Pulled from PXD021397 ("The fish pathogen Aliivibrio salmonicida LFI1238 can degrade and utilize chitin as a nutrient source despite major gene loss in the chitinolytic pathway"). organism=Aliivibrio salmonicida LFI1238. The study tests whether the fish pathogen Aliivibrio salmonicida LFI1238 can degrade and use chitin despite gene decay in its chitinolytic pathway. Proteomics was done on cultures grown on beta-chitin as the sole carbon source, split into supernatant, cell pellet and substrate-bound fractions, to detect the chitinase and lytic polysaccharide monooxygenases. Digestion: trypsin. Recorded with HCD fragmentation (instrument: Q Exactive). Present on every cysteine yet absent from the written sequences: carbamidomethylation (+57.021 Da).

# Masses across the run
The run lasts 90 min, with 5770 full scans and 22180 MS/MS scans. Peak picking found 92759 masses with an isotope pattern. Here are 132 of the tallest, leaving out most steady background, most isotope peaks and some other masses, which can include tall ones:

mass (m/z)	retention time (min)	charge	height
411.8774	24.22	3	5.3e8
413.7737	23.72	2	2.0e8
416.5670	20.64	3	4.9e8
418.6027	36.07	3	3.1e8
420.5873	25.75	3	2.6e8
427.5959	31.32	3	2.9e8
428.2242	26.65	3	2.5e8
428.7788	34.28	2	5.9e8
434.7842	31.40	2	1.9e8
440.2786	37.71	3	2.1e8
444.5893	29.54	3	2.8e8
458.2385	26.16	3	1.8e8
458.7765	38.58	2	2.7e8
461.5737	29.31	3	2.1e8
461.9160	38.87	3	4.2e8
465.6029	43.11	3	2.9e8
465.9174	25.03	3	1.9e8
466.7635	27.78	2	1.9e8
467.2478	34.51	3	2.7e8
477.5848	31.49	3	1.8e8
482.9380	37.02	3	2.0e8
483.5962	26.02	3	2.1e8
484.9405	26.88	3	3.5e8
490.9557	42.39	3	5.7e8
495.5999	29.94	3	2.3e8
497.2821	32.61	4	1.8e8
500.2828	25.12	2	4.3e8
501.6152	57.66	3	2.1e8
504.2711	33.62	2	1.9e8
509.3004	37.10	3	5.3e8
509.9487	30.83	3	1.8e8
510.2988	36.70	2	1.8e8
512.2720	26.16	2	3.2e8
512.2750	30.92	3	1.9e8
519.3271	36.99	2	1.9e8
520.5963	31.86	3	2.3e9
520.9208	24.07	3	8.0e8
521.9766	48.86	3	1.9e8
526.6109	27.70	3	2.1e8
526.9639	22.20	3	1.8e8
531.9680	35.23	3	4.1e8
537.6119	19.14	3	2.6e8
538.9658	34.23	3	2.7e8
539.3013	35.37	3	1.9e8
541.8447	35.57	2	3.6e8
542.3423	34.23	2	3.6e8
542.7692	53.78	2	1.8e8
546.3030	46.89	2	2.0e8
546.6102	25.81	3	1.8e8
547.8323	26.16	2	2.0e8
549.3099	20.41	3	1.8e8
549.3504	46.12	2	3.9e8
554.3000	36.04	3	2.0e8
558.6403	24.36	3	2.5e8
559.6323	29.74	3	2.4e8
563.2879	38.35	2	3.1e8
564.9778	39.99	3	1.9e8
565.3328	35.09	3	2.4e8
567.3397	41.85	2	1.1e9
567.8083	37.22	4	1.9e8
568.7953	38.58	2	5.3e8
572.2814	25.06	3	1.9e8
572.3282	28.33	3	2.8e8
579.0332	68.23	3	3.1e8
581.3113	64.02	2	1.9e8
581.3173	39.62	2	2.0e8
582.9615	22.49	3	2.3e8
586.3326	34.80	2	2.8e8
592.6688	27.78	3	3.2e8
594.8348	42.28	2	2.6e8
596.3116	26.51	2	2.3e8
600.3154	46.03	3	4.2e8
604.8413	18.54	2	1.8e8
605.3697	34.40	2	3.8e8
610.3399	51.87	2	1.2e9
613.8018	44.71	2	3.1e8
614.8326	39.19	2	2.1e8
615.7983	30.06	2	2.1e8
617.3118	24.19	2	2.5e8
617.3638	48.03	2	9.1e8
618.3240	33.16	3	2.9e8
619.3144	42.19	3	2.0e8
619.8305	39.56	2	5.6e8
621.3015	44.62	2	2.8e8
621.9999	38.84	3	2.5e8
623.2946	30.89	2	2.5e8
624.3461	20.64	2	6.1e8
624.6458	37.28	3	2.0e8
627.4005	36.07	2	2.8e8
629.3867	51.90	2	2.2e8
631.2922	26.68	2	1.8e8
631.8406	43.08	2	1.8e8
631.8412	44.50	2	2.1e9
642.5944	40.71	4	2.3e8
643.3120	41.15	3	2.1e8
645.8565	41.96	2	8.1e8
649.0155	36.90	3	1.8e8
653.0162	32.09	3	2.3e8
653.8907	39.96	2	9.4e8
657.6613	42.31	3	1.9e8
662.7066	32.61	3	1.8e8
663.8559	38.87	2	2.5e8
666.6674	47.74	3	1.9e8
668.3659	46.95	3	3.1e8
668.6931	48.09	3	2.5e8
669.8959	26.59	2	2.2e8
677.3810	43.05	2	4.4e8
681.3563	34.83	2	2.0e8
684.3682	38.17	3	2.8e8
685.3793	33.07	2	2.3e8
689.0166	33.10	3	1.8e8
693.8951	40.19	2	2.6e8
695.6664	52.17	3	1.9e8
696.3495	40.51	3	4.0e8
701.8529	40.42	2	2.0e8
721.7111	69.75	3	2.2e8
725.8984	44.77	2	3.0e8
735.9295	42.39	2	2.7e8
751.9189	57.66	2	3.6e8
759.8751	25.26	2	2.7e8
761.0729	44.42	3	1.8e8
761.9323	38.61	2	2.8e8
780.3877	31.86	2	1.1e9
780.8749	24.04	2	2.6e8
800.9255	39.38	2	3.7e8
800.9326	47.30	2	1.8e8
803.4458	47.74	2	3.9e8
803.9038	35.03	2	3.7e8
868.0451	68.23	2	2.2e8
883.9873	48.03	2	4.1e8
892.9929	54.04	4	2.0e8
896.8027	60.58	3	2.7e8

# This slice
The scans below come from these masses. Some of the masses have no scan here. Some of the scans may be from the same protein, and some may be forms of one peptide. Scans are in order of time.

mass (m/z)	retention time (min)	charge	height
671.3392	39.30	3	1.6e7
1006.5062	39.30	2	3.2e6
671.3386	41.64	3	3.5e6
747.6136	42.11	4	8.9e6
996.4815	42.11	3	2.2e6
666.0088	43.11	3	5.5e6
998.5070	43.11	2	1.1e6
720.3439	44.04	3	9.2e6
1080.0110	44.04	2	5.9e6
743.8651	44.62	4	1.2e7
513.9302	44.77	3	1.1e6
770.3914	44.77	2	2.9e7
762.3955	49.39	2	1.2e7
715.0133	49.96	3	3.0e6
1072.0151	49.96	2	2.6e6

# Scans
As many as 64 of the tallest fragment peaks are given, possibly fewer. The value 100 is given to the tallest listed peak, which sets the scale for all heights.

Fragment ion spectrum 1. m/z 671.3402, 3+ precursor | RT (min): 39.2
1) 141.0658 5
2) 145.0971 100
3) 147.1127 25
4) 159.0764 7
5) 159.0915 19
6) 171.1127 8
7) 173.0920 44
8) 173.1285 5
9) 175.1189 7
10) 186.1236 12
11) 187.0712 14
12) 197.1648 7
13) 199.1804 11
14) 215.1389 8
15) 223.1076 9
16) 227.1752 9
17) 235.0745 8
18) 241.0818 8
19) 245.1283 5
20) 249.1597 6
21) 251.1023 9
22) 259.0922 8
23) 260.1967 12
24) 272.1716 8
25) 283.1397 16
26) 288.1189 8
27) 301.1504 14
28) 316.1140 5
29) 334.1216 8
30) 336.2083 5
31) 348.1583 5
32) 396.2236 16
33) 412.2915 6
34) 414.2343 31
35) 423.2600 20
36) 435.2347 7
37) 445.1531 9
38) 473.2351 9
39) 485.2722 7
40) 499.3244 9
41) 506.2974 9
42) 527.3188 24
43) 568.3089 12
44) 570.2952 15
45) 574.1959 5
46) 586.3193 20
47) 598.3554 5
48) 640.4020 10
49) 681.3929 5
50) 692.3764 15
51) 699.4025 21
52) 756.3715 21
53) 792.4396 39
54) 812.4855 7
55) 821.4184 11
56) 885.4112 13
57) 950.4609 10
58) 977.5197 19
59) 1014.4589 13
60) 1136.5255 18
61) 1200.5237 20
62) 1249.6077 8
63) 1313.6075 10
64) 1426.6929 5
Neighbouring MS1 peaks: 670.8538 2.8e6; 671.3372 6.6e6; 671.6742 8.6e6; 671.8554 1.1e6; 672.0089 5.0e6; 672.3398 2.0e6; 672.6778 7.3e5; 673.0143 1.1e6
Assignment: TADGKLILGEEEWM(ox)YIK
ID confidence: 99%
Source protein: Lipoprotein (VSAL_II0788, B6ES57)
Peak assignments: a2 at 145.0971 | y1 at 147.1127 | AD-CO internal at 159.0764 | imm(W) at 159.0915 | LG internal at 171.1127 | b2 at 173.0920 | GK internal at 186.1236 | AD internal at 187.0712 | LI-CO internal at 199.1804 | LI internal at 227.1752 | EE-H2O internal at 241.0818 | EE internal at 259.0922 | y2 at 260.1967 | b3 at 288.1189 | DGK internal at 301.1504 | GEE internal at 316.1140 | WM(ox) internal at 334.1216 | GKLI internal at 412.2915 | DGKL internal at 414.2343 | y3 at 423.2600 | GEEE internal at 445.1531 | b5 at 473.2351 | y4-CH4SO at 506.2974 | b6-H2O at 568.3089 | y4 at 570.2952 | b6 at 586.3193 | b7-H2O at 681.3929 | y5-CH4SO at 692.3764 | b7 at 699.4025 | y5 at 756.3715 | b8 at 812.4855 | y6-CH4SO at 821.4184 | y6 at 885.4112 | y7-CH4SO at 950.4609 | y7 at 1014.4589 | y9-CH4SO at 1136.5255 | y9 at 1200.5237 | y10-CH4SO at 1249.6077 | y10 at 1313.6075 | y11 at 1426.6929

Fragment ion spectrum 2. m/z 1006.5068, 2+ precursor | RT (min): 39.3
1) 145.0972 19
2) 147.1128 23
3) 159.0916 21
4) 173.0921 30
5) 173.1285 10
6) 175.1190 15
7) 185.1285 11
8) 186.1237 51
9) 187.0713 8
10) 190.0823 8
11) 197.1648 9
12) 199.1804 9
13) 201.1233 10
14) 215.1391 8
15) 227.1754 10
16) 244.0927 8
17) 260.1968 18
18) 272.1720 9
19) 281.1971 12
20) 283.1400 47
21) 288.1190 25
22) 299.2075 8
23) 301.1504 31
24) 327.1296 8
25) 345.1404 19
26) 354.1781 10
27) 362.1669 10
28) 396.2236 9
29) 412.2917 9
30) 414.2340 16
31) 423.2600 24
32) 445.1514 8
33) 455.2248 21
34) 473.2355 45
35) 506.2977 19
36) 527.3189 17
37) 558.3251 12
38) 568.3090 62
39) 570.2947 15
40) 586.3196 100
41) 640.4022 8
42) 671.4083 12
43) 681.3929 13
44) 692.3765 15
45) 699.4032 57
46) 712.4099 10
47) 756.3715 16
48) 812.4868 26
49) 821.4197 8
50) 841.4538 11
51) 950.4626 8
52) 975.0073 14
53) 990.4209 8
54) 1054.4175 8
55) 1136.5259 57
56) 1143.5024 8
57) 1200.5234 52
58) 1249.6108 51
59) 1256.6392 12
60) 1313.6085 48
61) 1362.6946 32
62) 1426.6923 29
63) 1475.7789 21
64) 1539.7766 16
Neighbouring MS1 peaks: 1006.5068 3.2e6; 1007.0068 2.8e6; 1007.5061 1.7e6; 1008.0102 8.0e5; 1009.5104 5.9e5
The same neutral mass as scan 1, at another charge and at about the same time. Shared peaks include scan 1's y1, y2, y3, y4, y5, y9, y10 and y11.
Assignment: TADGKLILGEEEWM(ox)YIK
ID confidence: 99%
Source protein: Lipoprotein (VSAL_II0788, B6ES57)
Peak assignments: a2 at 145.0972 | y1 at 147.1128 | imm(W) at 159.0916 | b2 at 173.0921 | GK internal at 186.1237 | AD internal at 187.0713 | LI-CO internal at 199.1804 | LI internal at 227.1754 | ADG internal at 244.0927 | y2 at 260.1968 | b3 at 288.1190 | GKL internal at 299.2075 | DGK internal at 301.1504 | b4-H2O at 327.1296 | b4 at 345.1404 | GKLI internal at 412.2917 | DGKL internal at 414.2340 | y3 at 423.2600 | b5-H2O at 455.2248 | b5 at 473.2355 | y4-CH4SO at 506.2977 | a6 at 558.3251 | b6-H2O at 568.3090 | y4 at 570.2947 | b6 at 586.3196 | a7 at 671.4083 | b7-H2O at 681.3929 | y5-CH4SO at 692.3765 | b7 at 699.4032 | y5 at 756.3715 | b8 at 812.4868 | y6-CH4SO at 821.4197 | y7-CH4SO at 950.4626 | y9-CH4SO at 1136.5259 | y8 at 1143.5024 | y9 at 1200.5234 | y10-CH4SO at 1249.6108 | b12 at 1256.6392 | y10 at 1313.6085 | y11-CH4SO at 1362.6946 | y11 at 1426.6923 | y12-CH4SO at 1475.7789 | y12 at 1539.7766

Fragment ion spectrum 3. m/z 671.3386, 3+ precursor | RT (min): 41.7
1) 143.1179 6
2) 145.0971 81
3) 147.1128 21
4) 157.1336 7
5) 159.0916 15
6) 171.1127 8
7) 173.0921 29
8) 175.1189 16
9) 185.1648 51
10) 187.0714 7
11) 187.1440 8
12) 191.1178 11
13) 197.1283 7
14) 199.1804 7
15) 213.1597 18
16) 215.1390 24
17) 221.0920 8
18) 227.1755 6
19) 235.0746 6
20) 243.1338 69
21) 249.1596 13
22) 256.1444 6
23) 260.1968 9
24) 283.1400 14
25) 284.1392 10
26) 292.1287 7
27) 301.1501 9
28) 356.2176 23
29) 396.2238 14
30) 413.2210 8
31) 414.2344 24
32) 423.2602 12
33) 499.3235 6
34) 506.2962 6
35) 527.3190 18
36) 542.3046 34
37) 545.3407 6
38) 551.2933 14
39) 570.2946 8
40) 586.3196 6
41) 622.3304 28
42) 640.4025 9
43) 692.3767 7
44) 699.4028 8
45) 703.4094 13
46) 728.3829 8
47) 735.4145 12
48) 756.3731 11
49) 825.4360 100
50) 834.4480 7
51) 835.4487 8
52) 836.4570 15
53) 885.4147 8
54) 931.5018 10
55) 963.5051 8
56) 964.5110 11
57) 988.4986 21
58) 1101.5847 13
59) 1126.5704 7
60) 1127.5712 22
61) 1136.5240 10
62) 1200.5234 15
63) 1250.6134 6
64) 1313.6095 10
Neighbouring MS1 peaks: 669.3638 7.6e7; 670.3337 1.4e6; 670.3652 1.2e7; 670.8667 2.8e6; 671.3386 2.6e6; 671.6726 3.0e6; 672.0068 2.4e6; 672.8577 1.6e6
Same precursor as scan 1, but 2 min later. Shared peaks include scan 1's y1, y2, y3, y4, y5, y6, y9 and y10.
Assignment: TADGKLILGEEEWM(ox)YIK
ID confidence: 99%
Source protein: Lipoprotein (VSAL_II0788, B6ES57)
Peak assignments: a2 at 145.0971 | y1 at 147.1128 | imm(W) at 159.0916 | b2 at 173.0921 | y2 at 260.1968 | DGK internal at 301.1501 | DGKL internal at 414.2344 | y3 at 423.2602 | y4-CH4SO at 506.2962 | y4 at 570.2946 | b6 at 586.3196 | y5-CH4SO at 692.3767 | b7 at 699.4028 | y5 at 756.3731 | y13-H2O^2+ at 825.4360 | y6 at 885.4147 | y9-CH4SO at 1136.5240 | y9 at 1200.5234 | y10 at 1313.6095

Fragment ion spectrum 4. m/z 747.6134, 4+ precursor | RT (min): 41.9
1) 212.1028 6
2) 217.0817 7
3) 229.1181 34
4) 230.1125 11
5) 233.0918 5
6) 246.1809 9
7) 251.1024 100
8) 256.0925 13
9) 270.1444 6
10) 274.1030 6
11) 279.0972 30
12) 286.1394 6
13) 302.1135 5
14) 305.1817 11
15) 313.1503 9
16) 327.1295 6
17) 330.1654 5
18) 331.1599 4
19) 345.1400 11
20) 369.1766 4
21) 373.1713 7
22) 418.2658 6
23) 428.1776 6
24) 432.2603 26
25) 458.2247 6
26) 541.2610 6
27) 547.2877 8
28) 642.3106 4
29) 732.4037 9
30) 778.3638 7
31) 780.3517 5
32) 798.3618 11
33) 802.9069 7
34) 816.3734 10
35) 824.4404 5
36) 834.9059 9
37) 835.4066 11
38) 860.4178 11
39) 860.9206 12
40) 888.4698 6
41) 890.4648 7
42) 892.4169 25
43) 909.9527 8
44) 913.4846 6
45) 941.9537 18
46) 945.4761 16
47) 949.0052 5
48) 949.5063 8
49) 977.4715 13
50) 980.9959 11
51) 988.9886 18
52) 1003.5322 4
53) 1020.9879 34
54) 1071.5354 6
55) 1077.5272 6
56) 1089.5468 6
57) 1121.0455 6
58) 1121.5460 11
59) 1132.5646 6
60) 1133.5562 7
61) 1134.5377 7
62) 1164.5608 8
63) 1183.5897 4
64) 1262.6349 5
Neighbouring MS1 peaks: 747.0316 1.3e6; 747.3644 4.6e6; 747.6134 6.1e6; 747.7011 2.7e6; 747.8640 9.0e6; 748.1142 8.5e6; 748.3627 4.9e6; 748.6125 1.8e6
Assignment: IDTGATTSSISAVDIEM(ox)FERDGKDWVK
ID confidence: 99%
Source protein: Lipoprotein (VSAL_II0788, B6ES57)
Peak assignments: TGA-H2O internal at 212.1028 | b2 at 229.1181 | TGA internal at 230.1125 | y2 at 246.1809 | DTG-H2O internal at 256.0925 | DTG internal at 274.1030 | AVD internal at 286.1394 | b3 at 330.1654 | TGAT internal at 331.1599 | DTGA internal at 345.1400 | b4-H2O at 369.1766 | SAVD internal at 373.1713 | y3 at 432.2603 | b5 at 458.2247 | b6-H2O at 541.2610 | y4 at 547.2877 | b7-H2O at 642.3106 | y6 at 732.4037 | y12^2+ at 778.3638 | y13-CH4SO^2+ at 802.9069 | b9-H2O at 816.3734 | y13^2+ at 834.9059 | y13^2+ isotope at 835.4066 | y14-CH4SO^2+ at 860.4178 | y14-CH4SO^2+ isotope at 860.9206 | y14^2+ at 892.4169 | y15-CH4SO^2+ at 909.9527 | y15^2+ at 941.9537 | y16-CH4SO^2+ at 945.4761 | y16^2+ at 977.4715 | y17-CH4SO^2+ at 988.9886 | y8 at 1003.5322 | y17^2+ at 1020.9879 | y18^2+ at 1077.5272 | y19^2+ at 1121.0455 | y19^2+ isotope at 1121.5460 | y9 at 1132.5646 | y20^2+ at 1164.5608

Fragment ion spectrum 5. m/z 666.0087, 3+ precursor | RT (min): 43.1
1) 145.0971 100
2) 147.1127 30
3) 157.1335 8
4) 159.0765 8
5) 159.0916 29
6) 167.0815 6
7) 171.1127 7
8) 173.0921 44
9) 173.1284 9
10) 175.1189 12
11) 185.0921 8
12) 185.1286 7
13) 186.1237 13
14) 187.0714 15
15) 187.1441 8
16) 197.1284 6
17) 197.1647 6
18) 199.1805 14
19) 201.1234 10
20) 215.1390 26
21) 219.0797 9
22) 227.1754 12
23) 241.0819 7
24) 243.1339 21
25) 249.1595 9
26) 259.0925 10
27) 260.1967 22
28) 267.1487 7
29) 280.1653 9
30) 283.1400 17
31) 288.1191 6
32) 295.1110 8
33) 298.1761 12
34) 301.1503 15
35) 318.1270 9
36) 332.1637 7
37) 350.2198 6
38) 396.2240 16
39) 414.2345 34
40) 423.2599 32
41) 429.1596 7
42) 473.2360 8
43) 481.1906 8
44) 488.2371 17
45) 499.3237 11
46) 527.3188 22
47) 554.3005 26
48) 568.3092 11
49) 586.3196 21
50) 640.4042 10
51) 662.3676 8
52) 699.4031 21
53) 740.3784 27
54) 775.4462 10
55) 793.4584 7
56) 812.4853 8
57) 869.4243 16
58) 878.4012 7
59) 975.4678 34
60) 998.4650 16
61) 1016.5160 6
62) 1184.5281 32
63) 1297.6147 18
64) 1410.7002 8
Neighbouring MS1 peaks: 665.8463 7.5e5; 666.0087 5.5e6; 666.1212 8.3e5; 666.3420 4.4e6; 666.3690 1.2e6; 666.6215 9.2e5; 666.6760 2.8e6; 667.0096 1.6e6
Relative to scan 3, this peptide measures about 15.99 Da lighter. Recurring here: that scan's b2, b6, b7, y1, y2 and y3. Shifted by that mass: that scan's y4 to 554.3005, y5 to 740.3784, y6 to 869.4243, y9 to 1184.5281, y10 to 1297.6147.
Assignment: TADGKLILGEEEWMYIK
ID confidence: 99%
Source protein: Lipoprotein (VSAL_II0788, B6ES57)
Peak assignments: a2 at 145.0971 | y1 at 147.1127 | AD-CO internal at 159.0765 | imm(W) at 159.0916 | LG internal at 171.1127 | b2 at 173.0921 | GK internal at 186.1237 | AD internal at 187.0714 | LI-CO internal at 199.1805 | LI internal at 227.1754 | EE-H2O internal at 241.0819 | EE internal at 259.0925 | y2 at 260.1967 | b3 at 288.1191 | MY internal at 295.1110 | DGK internal at 301.1503 | WM internal at 318.1270 | DGKL internal at 414.2345 | y3 at 423.2599 | b5 at 473.2360 | WMY internal at 481.1906 | y4 at 554.3005 | b6-H2O at 568.3092 | b6 at 586.3196 | b7 at 699.4031 | y5 at 740.3784 | b8 at 812.4853 | y6 at 869.4243 | y7 at 998.4650 | y9 at 1184.5281 | y10 at 1297.6147 | y11 at 1410.7002

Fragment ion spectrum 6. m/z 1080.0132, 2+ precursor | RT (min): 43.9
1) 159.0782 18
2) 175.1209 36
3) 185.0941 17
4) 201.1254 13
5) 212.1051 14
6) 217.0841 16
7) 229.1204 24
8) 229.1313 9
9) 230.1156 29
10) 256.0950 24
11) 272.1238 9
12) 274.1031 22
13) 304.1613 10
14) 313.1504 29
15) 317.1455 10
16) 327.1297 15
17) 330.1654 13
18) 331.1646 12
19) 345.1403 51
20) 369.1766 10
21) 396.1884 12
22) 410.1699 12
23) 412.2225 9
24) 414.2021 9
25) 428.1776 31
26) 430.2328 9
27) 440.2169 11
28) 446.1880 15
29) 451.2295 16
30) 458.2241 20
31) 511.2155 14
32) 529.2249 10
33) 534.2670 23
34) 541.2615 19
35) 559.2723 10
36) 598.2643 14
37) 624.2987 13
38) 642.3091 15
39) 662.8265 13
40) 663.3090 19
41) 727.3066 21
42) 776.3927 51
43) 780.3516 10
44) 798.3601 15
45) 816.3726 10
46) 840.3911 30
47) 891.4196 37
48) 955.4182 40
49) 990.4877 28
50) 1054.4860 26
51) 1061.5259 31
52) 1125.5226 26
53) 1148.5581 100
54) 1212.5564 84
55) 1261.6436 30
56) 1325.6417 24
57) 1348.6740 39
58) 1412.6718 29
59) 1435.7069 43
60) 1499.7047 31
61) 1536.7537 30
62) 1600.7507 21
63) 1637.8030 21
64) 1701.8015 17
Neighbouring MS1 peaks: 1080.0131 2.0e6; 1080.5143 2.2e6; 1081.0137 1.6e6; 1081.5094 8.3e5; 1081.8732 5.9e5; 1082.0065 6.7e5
Against scan 4, this peptide measures about 828.41 Da lighter. The peaks in common include scan 4's b2, b3 and b5. Shifted by that mass: scan 4's y8 to 175.1209 (y1 here).
Assignment: IDTGATTSSISAVDIEM(ox)FER
ID confidence: 99%
Source protein: Lipoprotein (VSAL_II0788, B6ES57)
Peak assignments: y1 at 175.1209 | a2 at 201.1254 | b2 at 229.1204 | TGA internal at 230.1156 | DTG-H2O internal at 256.0950 | DTG internal at 274.1031 | y2 at 304.1613 | b3 at 330.1654 | DTGA internal at 345.1403 | b4-H2O at 369.1766 | a5 at 430.2328 | b5-H2O at 440.2169 | y3 at 451.2295 | b5 at 458.2241 | y4-CH4SO at 534.2670 | b6-H2O at 541.2615 | b6 at 559.2723 | y4 at 598.2643 | b7-H2O at 642.3091 | y5-CH4SO at 663.3090 | y5 at 727.3066 | y6-CH4SO at 776.3927 | b9-H2O at 816.3726 | y6 at 840.3911 | y7-CH4SO at 891.4196 | y7 at 955.4182 | y8-CH4SO at 990.4877 | y8 at 1054.4860 | y9-CH4SO at 1061.5259 | y9 at 1125.5226 | y10-CH4SO at 1148.5581 | y10 at 1212.5564 | y11-CH4SO at 1261.6436 | y11 at 1325.6417 | y12-CH4SO at 1348.6740 | y12 at 1412.6718 | y13-CH4SO at 1435.7069 | y13 at 1499.7047 | y14-CH4SO at 1536.7537 | y14 at 1600.7507 | y15-CH4SO at 1637.8030 | y15 at 1701.8015

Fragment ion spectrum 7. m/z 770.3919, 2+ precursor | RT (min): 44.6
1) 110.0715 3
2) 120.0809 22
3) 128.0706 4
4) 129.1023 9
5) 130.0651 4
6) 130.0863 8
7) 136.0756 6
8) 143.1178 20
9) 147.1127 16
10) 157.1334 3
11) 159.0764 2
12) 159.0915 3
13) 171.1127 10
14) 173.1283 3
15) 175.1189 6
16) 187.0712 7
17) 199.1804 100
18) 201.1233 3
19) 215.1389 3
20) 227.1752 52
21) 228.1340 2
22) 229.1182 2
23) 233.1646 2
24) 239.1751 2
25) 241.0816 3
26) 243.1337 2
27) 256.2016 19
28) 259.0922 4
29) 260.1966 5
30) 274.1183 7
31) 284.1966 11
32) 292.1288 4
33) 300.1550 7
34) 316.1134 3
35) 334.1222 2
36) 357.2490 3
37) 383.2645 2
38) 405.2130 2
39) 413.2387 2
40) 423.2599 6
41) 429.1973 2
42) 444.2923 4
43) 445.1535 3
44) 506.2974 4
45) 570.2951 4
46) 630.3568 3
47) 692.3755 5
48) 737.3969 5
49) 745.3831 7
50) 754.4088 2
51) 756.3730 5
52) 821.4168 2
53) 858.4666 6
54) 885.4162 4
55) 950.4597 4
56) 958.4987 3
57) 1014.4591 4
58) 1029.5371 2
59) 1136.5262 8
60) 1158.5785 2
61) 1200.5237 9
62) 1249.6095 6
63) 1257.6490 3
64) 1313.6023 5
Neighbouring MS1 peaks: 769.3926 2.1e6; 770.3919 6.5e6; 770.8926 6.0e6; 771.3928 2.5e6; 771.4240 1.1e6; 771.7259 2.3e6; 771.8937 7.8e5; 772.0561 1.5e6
Against scan 3, this peptide measures about 472.22 Da lighter. The peaks in common include scan 3's y1, y2, y3, y4, y5, y6, y9 and y10. Moved by the same mass: that scan's b7 to 227.1752 (b2 here).
Assignment: LILGEEEWM(ox)YIK
ID confidence: 99%
Source protein: Lipoprotein (VSAL_II0788, B6ES57)
Peak assignments: y1-H2O at 129.1023 | y1-NH3 at 130.0863 | imm(Y) at 136.0756 | LG-CO internal at 143.1178 | y1 at 147.1127 | GE-CO internal at 159.0764 | imm(W) at 159.0915 | LG internal at 171.1127 | GE internal at 187.0712 | a2 at 199.1804 | b2 at 227.1752 | EE-H2O internal at 241.0816 | EE internal at 259.0922 | y2 at 260.1966 | ILG internal at 284.1966 | LGE internal at 300.1550 | GEE internal at 316.1134 | WM(ox) internal at 334.1222 | ILGE internal at 413.2387 | y3 at 423.2599 | LGEE internal at 429.1973 | GEEE internal at 445.1535 | y4-CH4SO at 506.2974 | y4 at 570.2951 | y5-CH4SO at 692.3755 | y5 at 756.3730 | y6-CH4SO at 821.4168 | y6 at 885.4162 | y7-CH4SO at 950.4597 | y7 at 1014.4591 | y9-CH4SO at 1136.5262 | y9 at 1200.5237 | y10-CH4SO at 1249.6095 | y10 at 1313.6023

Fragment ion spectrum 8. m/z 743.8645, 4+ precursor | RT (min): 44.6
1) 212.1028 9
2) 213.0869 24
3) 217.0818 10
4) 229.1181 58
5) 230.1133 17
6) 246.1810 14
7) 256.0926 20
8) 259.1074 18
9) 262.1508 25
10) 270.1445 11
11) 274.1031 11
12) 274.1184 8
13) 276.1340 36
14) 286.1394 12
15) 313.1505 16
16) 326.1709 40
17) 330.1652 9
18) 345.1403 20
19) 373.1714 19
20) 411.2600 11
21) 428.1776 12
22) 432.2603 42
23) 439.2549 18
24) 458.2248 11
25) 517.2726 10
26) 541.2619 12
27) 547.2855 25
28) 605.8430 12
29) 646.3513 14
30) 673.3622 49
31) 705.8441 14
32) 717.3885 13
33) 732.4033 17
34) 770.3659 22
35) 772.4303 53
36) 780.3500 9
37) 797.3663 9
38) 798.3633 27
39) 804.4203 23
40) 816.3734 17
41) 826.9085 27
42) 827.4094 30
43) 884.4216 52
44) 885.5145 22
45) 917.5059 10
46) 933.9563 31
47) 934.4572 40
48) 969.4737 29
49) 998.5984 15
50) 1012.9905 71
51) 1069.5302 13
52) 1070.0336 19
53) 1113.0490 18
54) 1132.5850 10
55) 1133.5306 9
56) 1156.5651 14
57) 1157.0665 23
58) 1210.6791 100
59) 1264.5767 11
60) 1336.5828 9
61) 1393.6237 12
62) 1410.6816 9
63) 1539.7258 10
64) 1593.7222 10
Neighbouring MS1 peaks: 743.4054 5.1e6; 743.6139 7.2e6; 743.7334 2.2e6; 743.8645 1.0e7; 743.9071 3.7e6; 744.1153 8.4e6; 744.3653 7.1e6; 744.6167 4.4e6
Assignment: IDTGATTSSISAVDIEMFERDGKDWVK selected as M+1
ID confidence: 99%
Source protein: Lipoprotein (VSAL_II0788, B6ES57)
Peak assignments: TGA-H2O internal at 212.1028 | b2 at 229.1181 | TGA internal at 230.1133 | y2 at 246.1810 | DTG-H2O internal at 256.0926 | DTG internal at 274.1031 | AVD internal at 286.1394 | b3 at 330.1652 | DTGA internal at 345.1403 | SAVD internal at 373.1714 | y3 at 432.2603 | b5 at 458.2248 | b6-H2O at 541.2619 | y4 at 547.2855 | y11^2+ at 705.8441 | y6 at 732.4033 | y12^2+ at 770.3659 | b9-H2O at 816.3734 | y13^2+ at 826.9085 | y13^2+ isotope at 827.4094 | y14^2+ at 884.4216 | y15^2+ at 933.9563 | y15^2+ isotope at 934.4572 | y16^2+ at 969.4737 | y17^2+ at 1012.9905 | y18^2+ at 1069.5302 | y18^2+ isotope at 1070.0336 | y19^2+ at 1113.0490 | y20^2+ at 1156.5651 | y20^2+ isotope at 1157.0665 | y11 at 1410.6816 | y12 at 1539.7258

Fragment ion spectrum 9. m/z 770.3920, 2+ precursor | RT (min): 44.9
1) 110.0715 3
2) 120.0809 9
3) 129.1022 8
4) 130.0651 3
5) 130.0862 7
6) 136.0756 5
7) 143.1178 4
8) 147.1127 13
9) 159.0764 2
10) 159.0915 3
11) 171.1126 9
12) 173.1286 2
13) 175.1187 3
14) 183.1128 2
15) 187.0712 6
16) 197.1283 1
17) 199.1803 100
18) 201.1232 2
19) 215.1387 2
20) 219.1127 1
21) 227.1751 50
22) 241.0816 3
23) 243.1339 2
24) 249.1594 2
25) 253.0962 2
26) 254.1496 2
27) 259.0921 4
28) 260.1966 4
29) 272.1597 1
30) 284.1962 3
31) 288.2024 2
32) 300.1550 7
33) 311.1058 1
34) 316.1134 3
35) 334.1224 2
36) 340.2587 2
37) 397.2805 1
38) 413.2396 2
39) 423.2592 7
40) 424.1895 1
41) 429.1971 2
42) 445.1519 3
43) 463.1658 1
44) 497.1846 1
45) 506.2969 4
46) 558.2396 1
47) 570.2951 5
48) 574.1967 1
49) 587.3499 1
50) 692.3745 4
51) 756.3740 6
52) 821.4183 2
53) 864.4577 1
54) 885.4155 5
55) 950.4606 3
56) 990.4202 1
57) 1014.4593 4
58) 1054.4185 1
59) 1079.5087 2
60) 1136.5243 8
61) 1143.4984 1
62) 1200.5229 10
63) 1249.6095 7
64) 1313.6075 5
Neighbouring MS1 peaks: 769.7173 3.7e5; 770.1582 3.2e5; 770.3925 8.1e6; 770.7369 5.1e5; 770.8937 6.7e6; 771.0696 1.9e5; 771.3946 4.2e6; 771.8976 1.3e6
Same precursor as scan 7 and at about the same time. The peaks in common include that scan's y2, y3, y4, y5, y6, y7, y9 and y10.
Assignment: LILGEEEWM(ox)YIK
ID confidence: 99%
Source protein: Lipoprotein (VSAL_II0788, B6ES57)
Peak assignments: y1-H2O at 129.1022 | y1-NH3 at 130.0862 | imm(Y) at 136.0756 | LG-CO internal at 143.1178 | y1 at 147.1127 | GE-CO internal at 159.0764 | imm(W) at 159.0915 | LG internal at 171.1126 | GE internal at 187.0712 | a2 at 199.1803 | b2 at 227.1751 | EE-H2O internal at 241.0816 | EE internal at 259.0921 | y2 at 260.1966 | ILG internal at 284.1962 | LGE internal at 300.1550 | M(ox)Y internal at 311.1058 | GEE internal at 316.1134 | WM(ox) internal at 334.1224 | b3 at 340.2587 | b4 at 397.2805 | ILGE internal at 413.2396 | y3 at 423.2592 | M(ox)YI internal at 424.1895 | LGEE internal at 429.1971 | EWM(ox)-H2O internal at 445.1519 | EWM(ox) internal at 463.1658 | WM(ox)Y internal at 497.1846 | y4-CH4SO at 506.2969 | y4 at 570.2951 | y5-CH4SO at 692.3745 | y5 at 756.3740 | y6-CH4SO at 821.4183 | y6 at 885.4155 | y7-CH4SO at 950.4606 | y7 at 1014.4593 | y8-CH4SO at 1079.5087 | y9-CH4SO at 1136.5243 | y8 at 1143.4984 | y9 at 1200.5229 | y10-CH4SO at 1249.6095 | y10 at 1313.6075

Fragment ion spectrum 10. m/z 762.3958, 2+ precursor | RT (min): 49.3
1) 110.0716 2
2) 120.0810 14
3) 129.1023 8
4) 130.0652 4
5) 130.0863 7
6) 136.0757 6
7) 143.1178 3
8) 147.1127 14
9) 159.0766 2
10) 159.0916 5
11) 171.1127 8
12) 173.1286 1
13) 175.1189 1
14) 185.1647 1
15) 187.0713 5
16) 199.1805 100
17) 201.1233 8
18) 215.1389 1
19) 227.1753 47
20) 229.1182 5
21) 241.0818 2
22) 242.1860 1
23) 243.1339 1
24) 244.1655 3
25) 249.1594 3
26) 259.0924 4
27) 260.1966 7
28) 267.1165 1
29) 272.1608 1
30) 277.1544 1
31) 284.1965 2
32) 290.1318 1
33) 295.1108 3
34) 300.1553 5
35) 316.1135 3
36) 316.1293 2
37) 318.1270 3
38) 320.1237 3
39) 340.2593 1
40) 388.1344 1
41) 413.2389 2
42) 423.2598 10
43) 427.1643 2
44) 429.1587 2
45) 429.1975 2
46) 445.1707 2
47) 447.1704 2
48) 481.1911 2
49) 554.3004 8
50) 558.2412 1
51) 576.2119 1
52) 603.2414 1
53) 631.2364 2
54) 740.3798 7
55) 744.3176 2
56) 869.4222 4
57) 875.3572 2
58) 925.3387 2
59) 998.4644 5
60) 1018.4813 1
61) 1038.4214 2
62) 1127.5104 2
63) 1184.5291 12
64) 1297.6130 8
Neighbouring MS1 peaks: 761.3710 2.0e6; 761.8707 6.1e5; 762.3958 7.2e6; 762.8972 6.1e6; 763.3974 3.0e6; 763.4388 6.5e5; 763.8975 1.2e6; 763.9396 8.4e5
Relative to scan 7, this peptide measures about 15.99 Da lighter. Shared peaks include scan 7's b2, y1, y2 and y3. Moved by the same mass: scan 7's y4 to 554.3004, y5 to 740.3798, y6 to 869.4222, y7 to 998.4644, y9 to 1184.5291.
Assignment: LILGEEEWMYIK
ID confidence: 99%
Source protein: Lipoprotein (VSAL_II0788, B6ES57)
Peak assignments: y1-H2O at 129.1023 | y1-NH3 at 130.0863 | imm(Y) at 136.0757 | LG-CO internal at 143.1178 | y1 at 147.1127 | GE-CO internal at 159.0766 | imm(W) at 159.0916 | LG internal at 171.1127 | GE internal at 187.0713 | a2 at 199.1805 | b2 at 227.1753 | EE-H2O internal at 241.0818 | y2-H2O at 242.1860 | YI-CO internal at 249.1594 | EE internal at 259.0924 | y2 at 260.1966 | MY-CO internal at 267.1165 | YI internal at 277.1544 | ILG internal at 284.1965 | WM-CO internal at 290.1318 | MY internal at 295.1108 | LGE internal at 300.1553 | GEE internal at 316.1135 | EW internal at 316.1293 | WM internal at 318.1270 | b3 at 340.2593 | EEE internal at 388.1344 | ILGE internal at 413.2389 | y3 at 423.2598 | EEW-H2O internal at 427.1643 | EWM-H2O internal at 429.1587 | LGEE internal at 429.1975 | EEW internal at 445.1707 | EWM internal at 447.1704 | WMY internal at 481.1911 | y4 at 554.3004 | EEWM internal at 576.2119 | y5 at 740.3798 | y6 at 869.4222 | y7 at 998.4644 | y8 at 1127.5104 | y9 at 1184.5291 | y10 at 1297.6130

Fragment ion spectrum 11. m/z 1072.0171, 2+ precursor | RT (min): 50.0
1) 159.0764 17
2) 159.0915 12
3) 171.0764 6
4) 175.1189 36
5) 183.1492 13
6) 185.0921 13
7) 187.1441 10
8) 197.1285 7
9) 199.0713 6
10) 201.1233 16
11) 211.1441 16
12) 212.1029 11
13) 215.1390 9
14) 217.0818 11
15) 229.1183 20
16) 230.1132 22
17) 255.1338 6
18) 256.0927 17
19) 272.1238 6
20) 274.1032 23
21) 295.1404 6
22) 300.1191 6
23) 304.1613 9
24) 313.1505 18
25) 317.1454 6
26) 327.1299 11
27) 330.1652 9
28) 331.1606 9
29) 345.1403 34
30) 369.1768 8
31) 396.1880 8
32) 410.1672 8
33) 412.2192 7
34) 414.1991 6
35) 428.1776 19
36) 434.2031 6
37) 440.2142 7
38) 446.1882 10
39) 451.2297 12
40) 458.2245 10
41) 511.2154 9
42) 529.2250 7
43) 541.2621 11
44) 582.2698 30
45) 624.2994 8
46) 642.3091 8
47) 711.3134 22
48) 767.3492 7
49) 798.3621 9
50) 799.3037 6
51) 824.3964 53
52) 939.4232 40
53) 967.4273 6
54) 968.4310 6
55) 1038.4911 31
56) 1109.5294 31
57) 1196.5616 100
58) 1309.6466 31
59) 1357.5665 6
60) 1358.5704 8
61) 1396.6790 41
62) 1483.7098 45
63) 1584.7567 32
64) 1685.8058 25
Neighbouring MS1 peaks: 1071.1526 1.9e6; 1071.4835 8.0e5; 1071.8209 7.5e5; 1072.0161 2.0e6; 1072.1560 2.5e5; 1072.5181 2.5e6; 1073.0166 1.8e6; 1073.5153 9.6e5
Compared with scan 6, the neutral mass is about 15.99 Da lighter. Recurring here: that scan's b2, b3, b5, y1, y2 and y3. Shifted by that mass: scan 6's y4 to 582.2698, y5 to 711.3134, y6 to 824.3964, y7 to 939.4232, y8 to 1038.4911.
Assignment: IDTGATTSSISAVDIEMFER
ID confidence: 99%
Source protein: Lipoprotein (VSAL_II0788, B6ES57)
Peak assignments: TG internal at 159.0764 | y1 at 175.1189 | DT-H2O internal at 199.0713 | a2 at 201.1233 | TGA-H2O internal at 212.1029 | DT internal at 217.0818 | b2 at 229.1183 | TGA internal at 230.1132 | DTG-H2O internal at 256.0927 | DTG internal at 274.1032 | y2 at 304.1613 | b3 at 330.1652 | TGAT internal at 331.1606 | DTGA internal at 345.1403 | b4-H2O at 369.1768 | y3-NH3 at 434.2031 | b5-H2O at 440.2142 | y3 at 451.2297 | b5 at 458.2245 | b6-H2O at 541.2621 | y4 at 582.2698 | b7-H2O at 642.3091 | y5 at 711.3134 | y6 at 824.3964 | y7 at 939.4232 | y8 at 1038.4911 | y9 at 1109.5294 | y10 at 1196.5616 | y11 at 1309.6466 | y12 at 1396.6790 | y13 at 1483.7098 | y14 at 1584.7567 | y15 at 1685.8058

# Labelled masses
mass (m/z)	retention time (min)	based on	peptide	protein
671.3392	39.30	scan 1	TADGKLILGEEEWM(ox)YIK	Lipoprotein (B6ES57)
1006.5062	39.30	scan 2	TADGKLILGEEEWM(ox)YIK	Lipoprotein (B6ES57)
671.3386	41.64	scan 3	TADGKLILGEEEWM(ox)YIK	Lipoprotein (B6ES57)
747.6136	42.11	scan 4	IDTGATTSSISAVDIEM(ox)FERDGKDWVK	Lipoprotein (B6ES57)
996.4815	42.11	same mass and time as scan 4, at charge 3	IDTGATTSSISAVDIEM(ox)FERDGKDWVK	Lipoprotein (B6ES57)
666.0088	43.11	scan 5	TADGKLILGEEEWMYIK	Lipoprotein (B6ES57)
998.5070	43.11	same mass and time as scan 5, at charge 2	TADGKLILGEEEWMYIK	Lipoprotein (B6ES57)
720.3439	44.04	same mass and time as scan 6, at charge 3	IDTGATTSSISAVDIEM(ox)FER	Lipoprotein (B6ES57)
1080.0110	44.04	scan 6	IDTGATTSSISAVDIEM(ox)FER	Lipoprotein (B6ES57)
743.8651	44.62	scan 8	IDTGATTSSISAVDIEMFERDGKDWVK selected as M+1	Lipoprotein (B6ES57)
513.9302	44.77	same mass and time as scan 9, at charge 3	LILGEEEWM(ox)YIK	Lipoprotein (B6ES57)
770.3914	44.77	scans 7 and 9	LILGEEEWM(ox)YIK	Lipoprotein (B6ES57)
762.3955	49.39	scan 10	LILGEEEWMYIK	Lipoprotein (B6ES57)
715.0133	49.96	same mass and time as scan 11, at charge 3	IDTGATTSSISAVDIEMFER	Lipoprotein (B6ES57)
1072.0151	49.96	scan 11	IDTGATTSSISAVDIEMFER	Lipoprotein (B6ES57)

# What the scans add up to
- Scans 1, 2, 3, 4, 5, 6, 7, 8, 9, 10 and 11: 4 peptides of Lipoprotein (VSAL_II0788, B6ES57). These scans cover residues 78-94 and 104-130 of its 222 residues.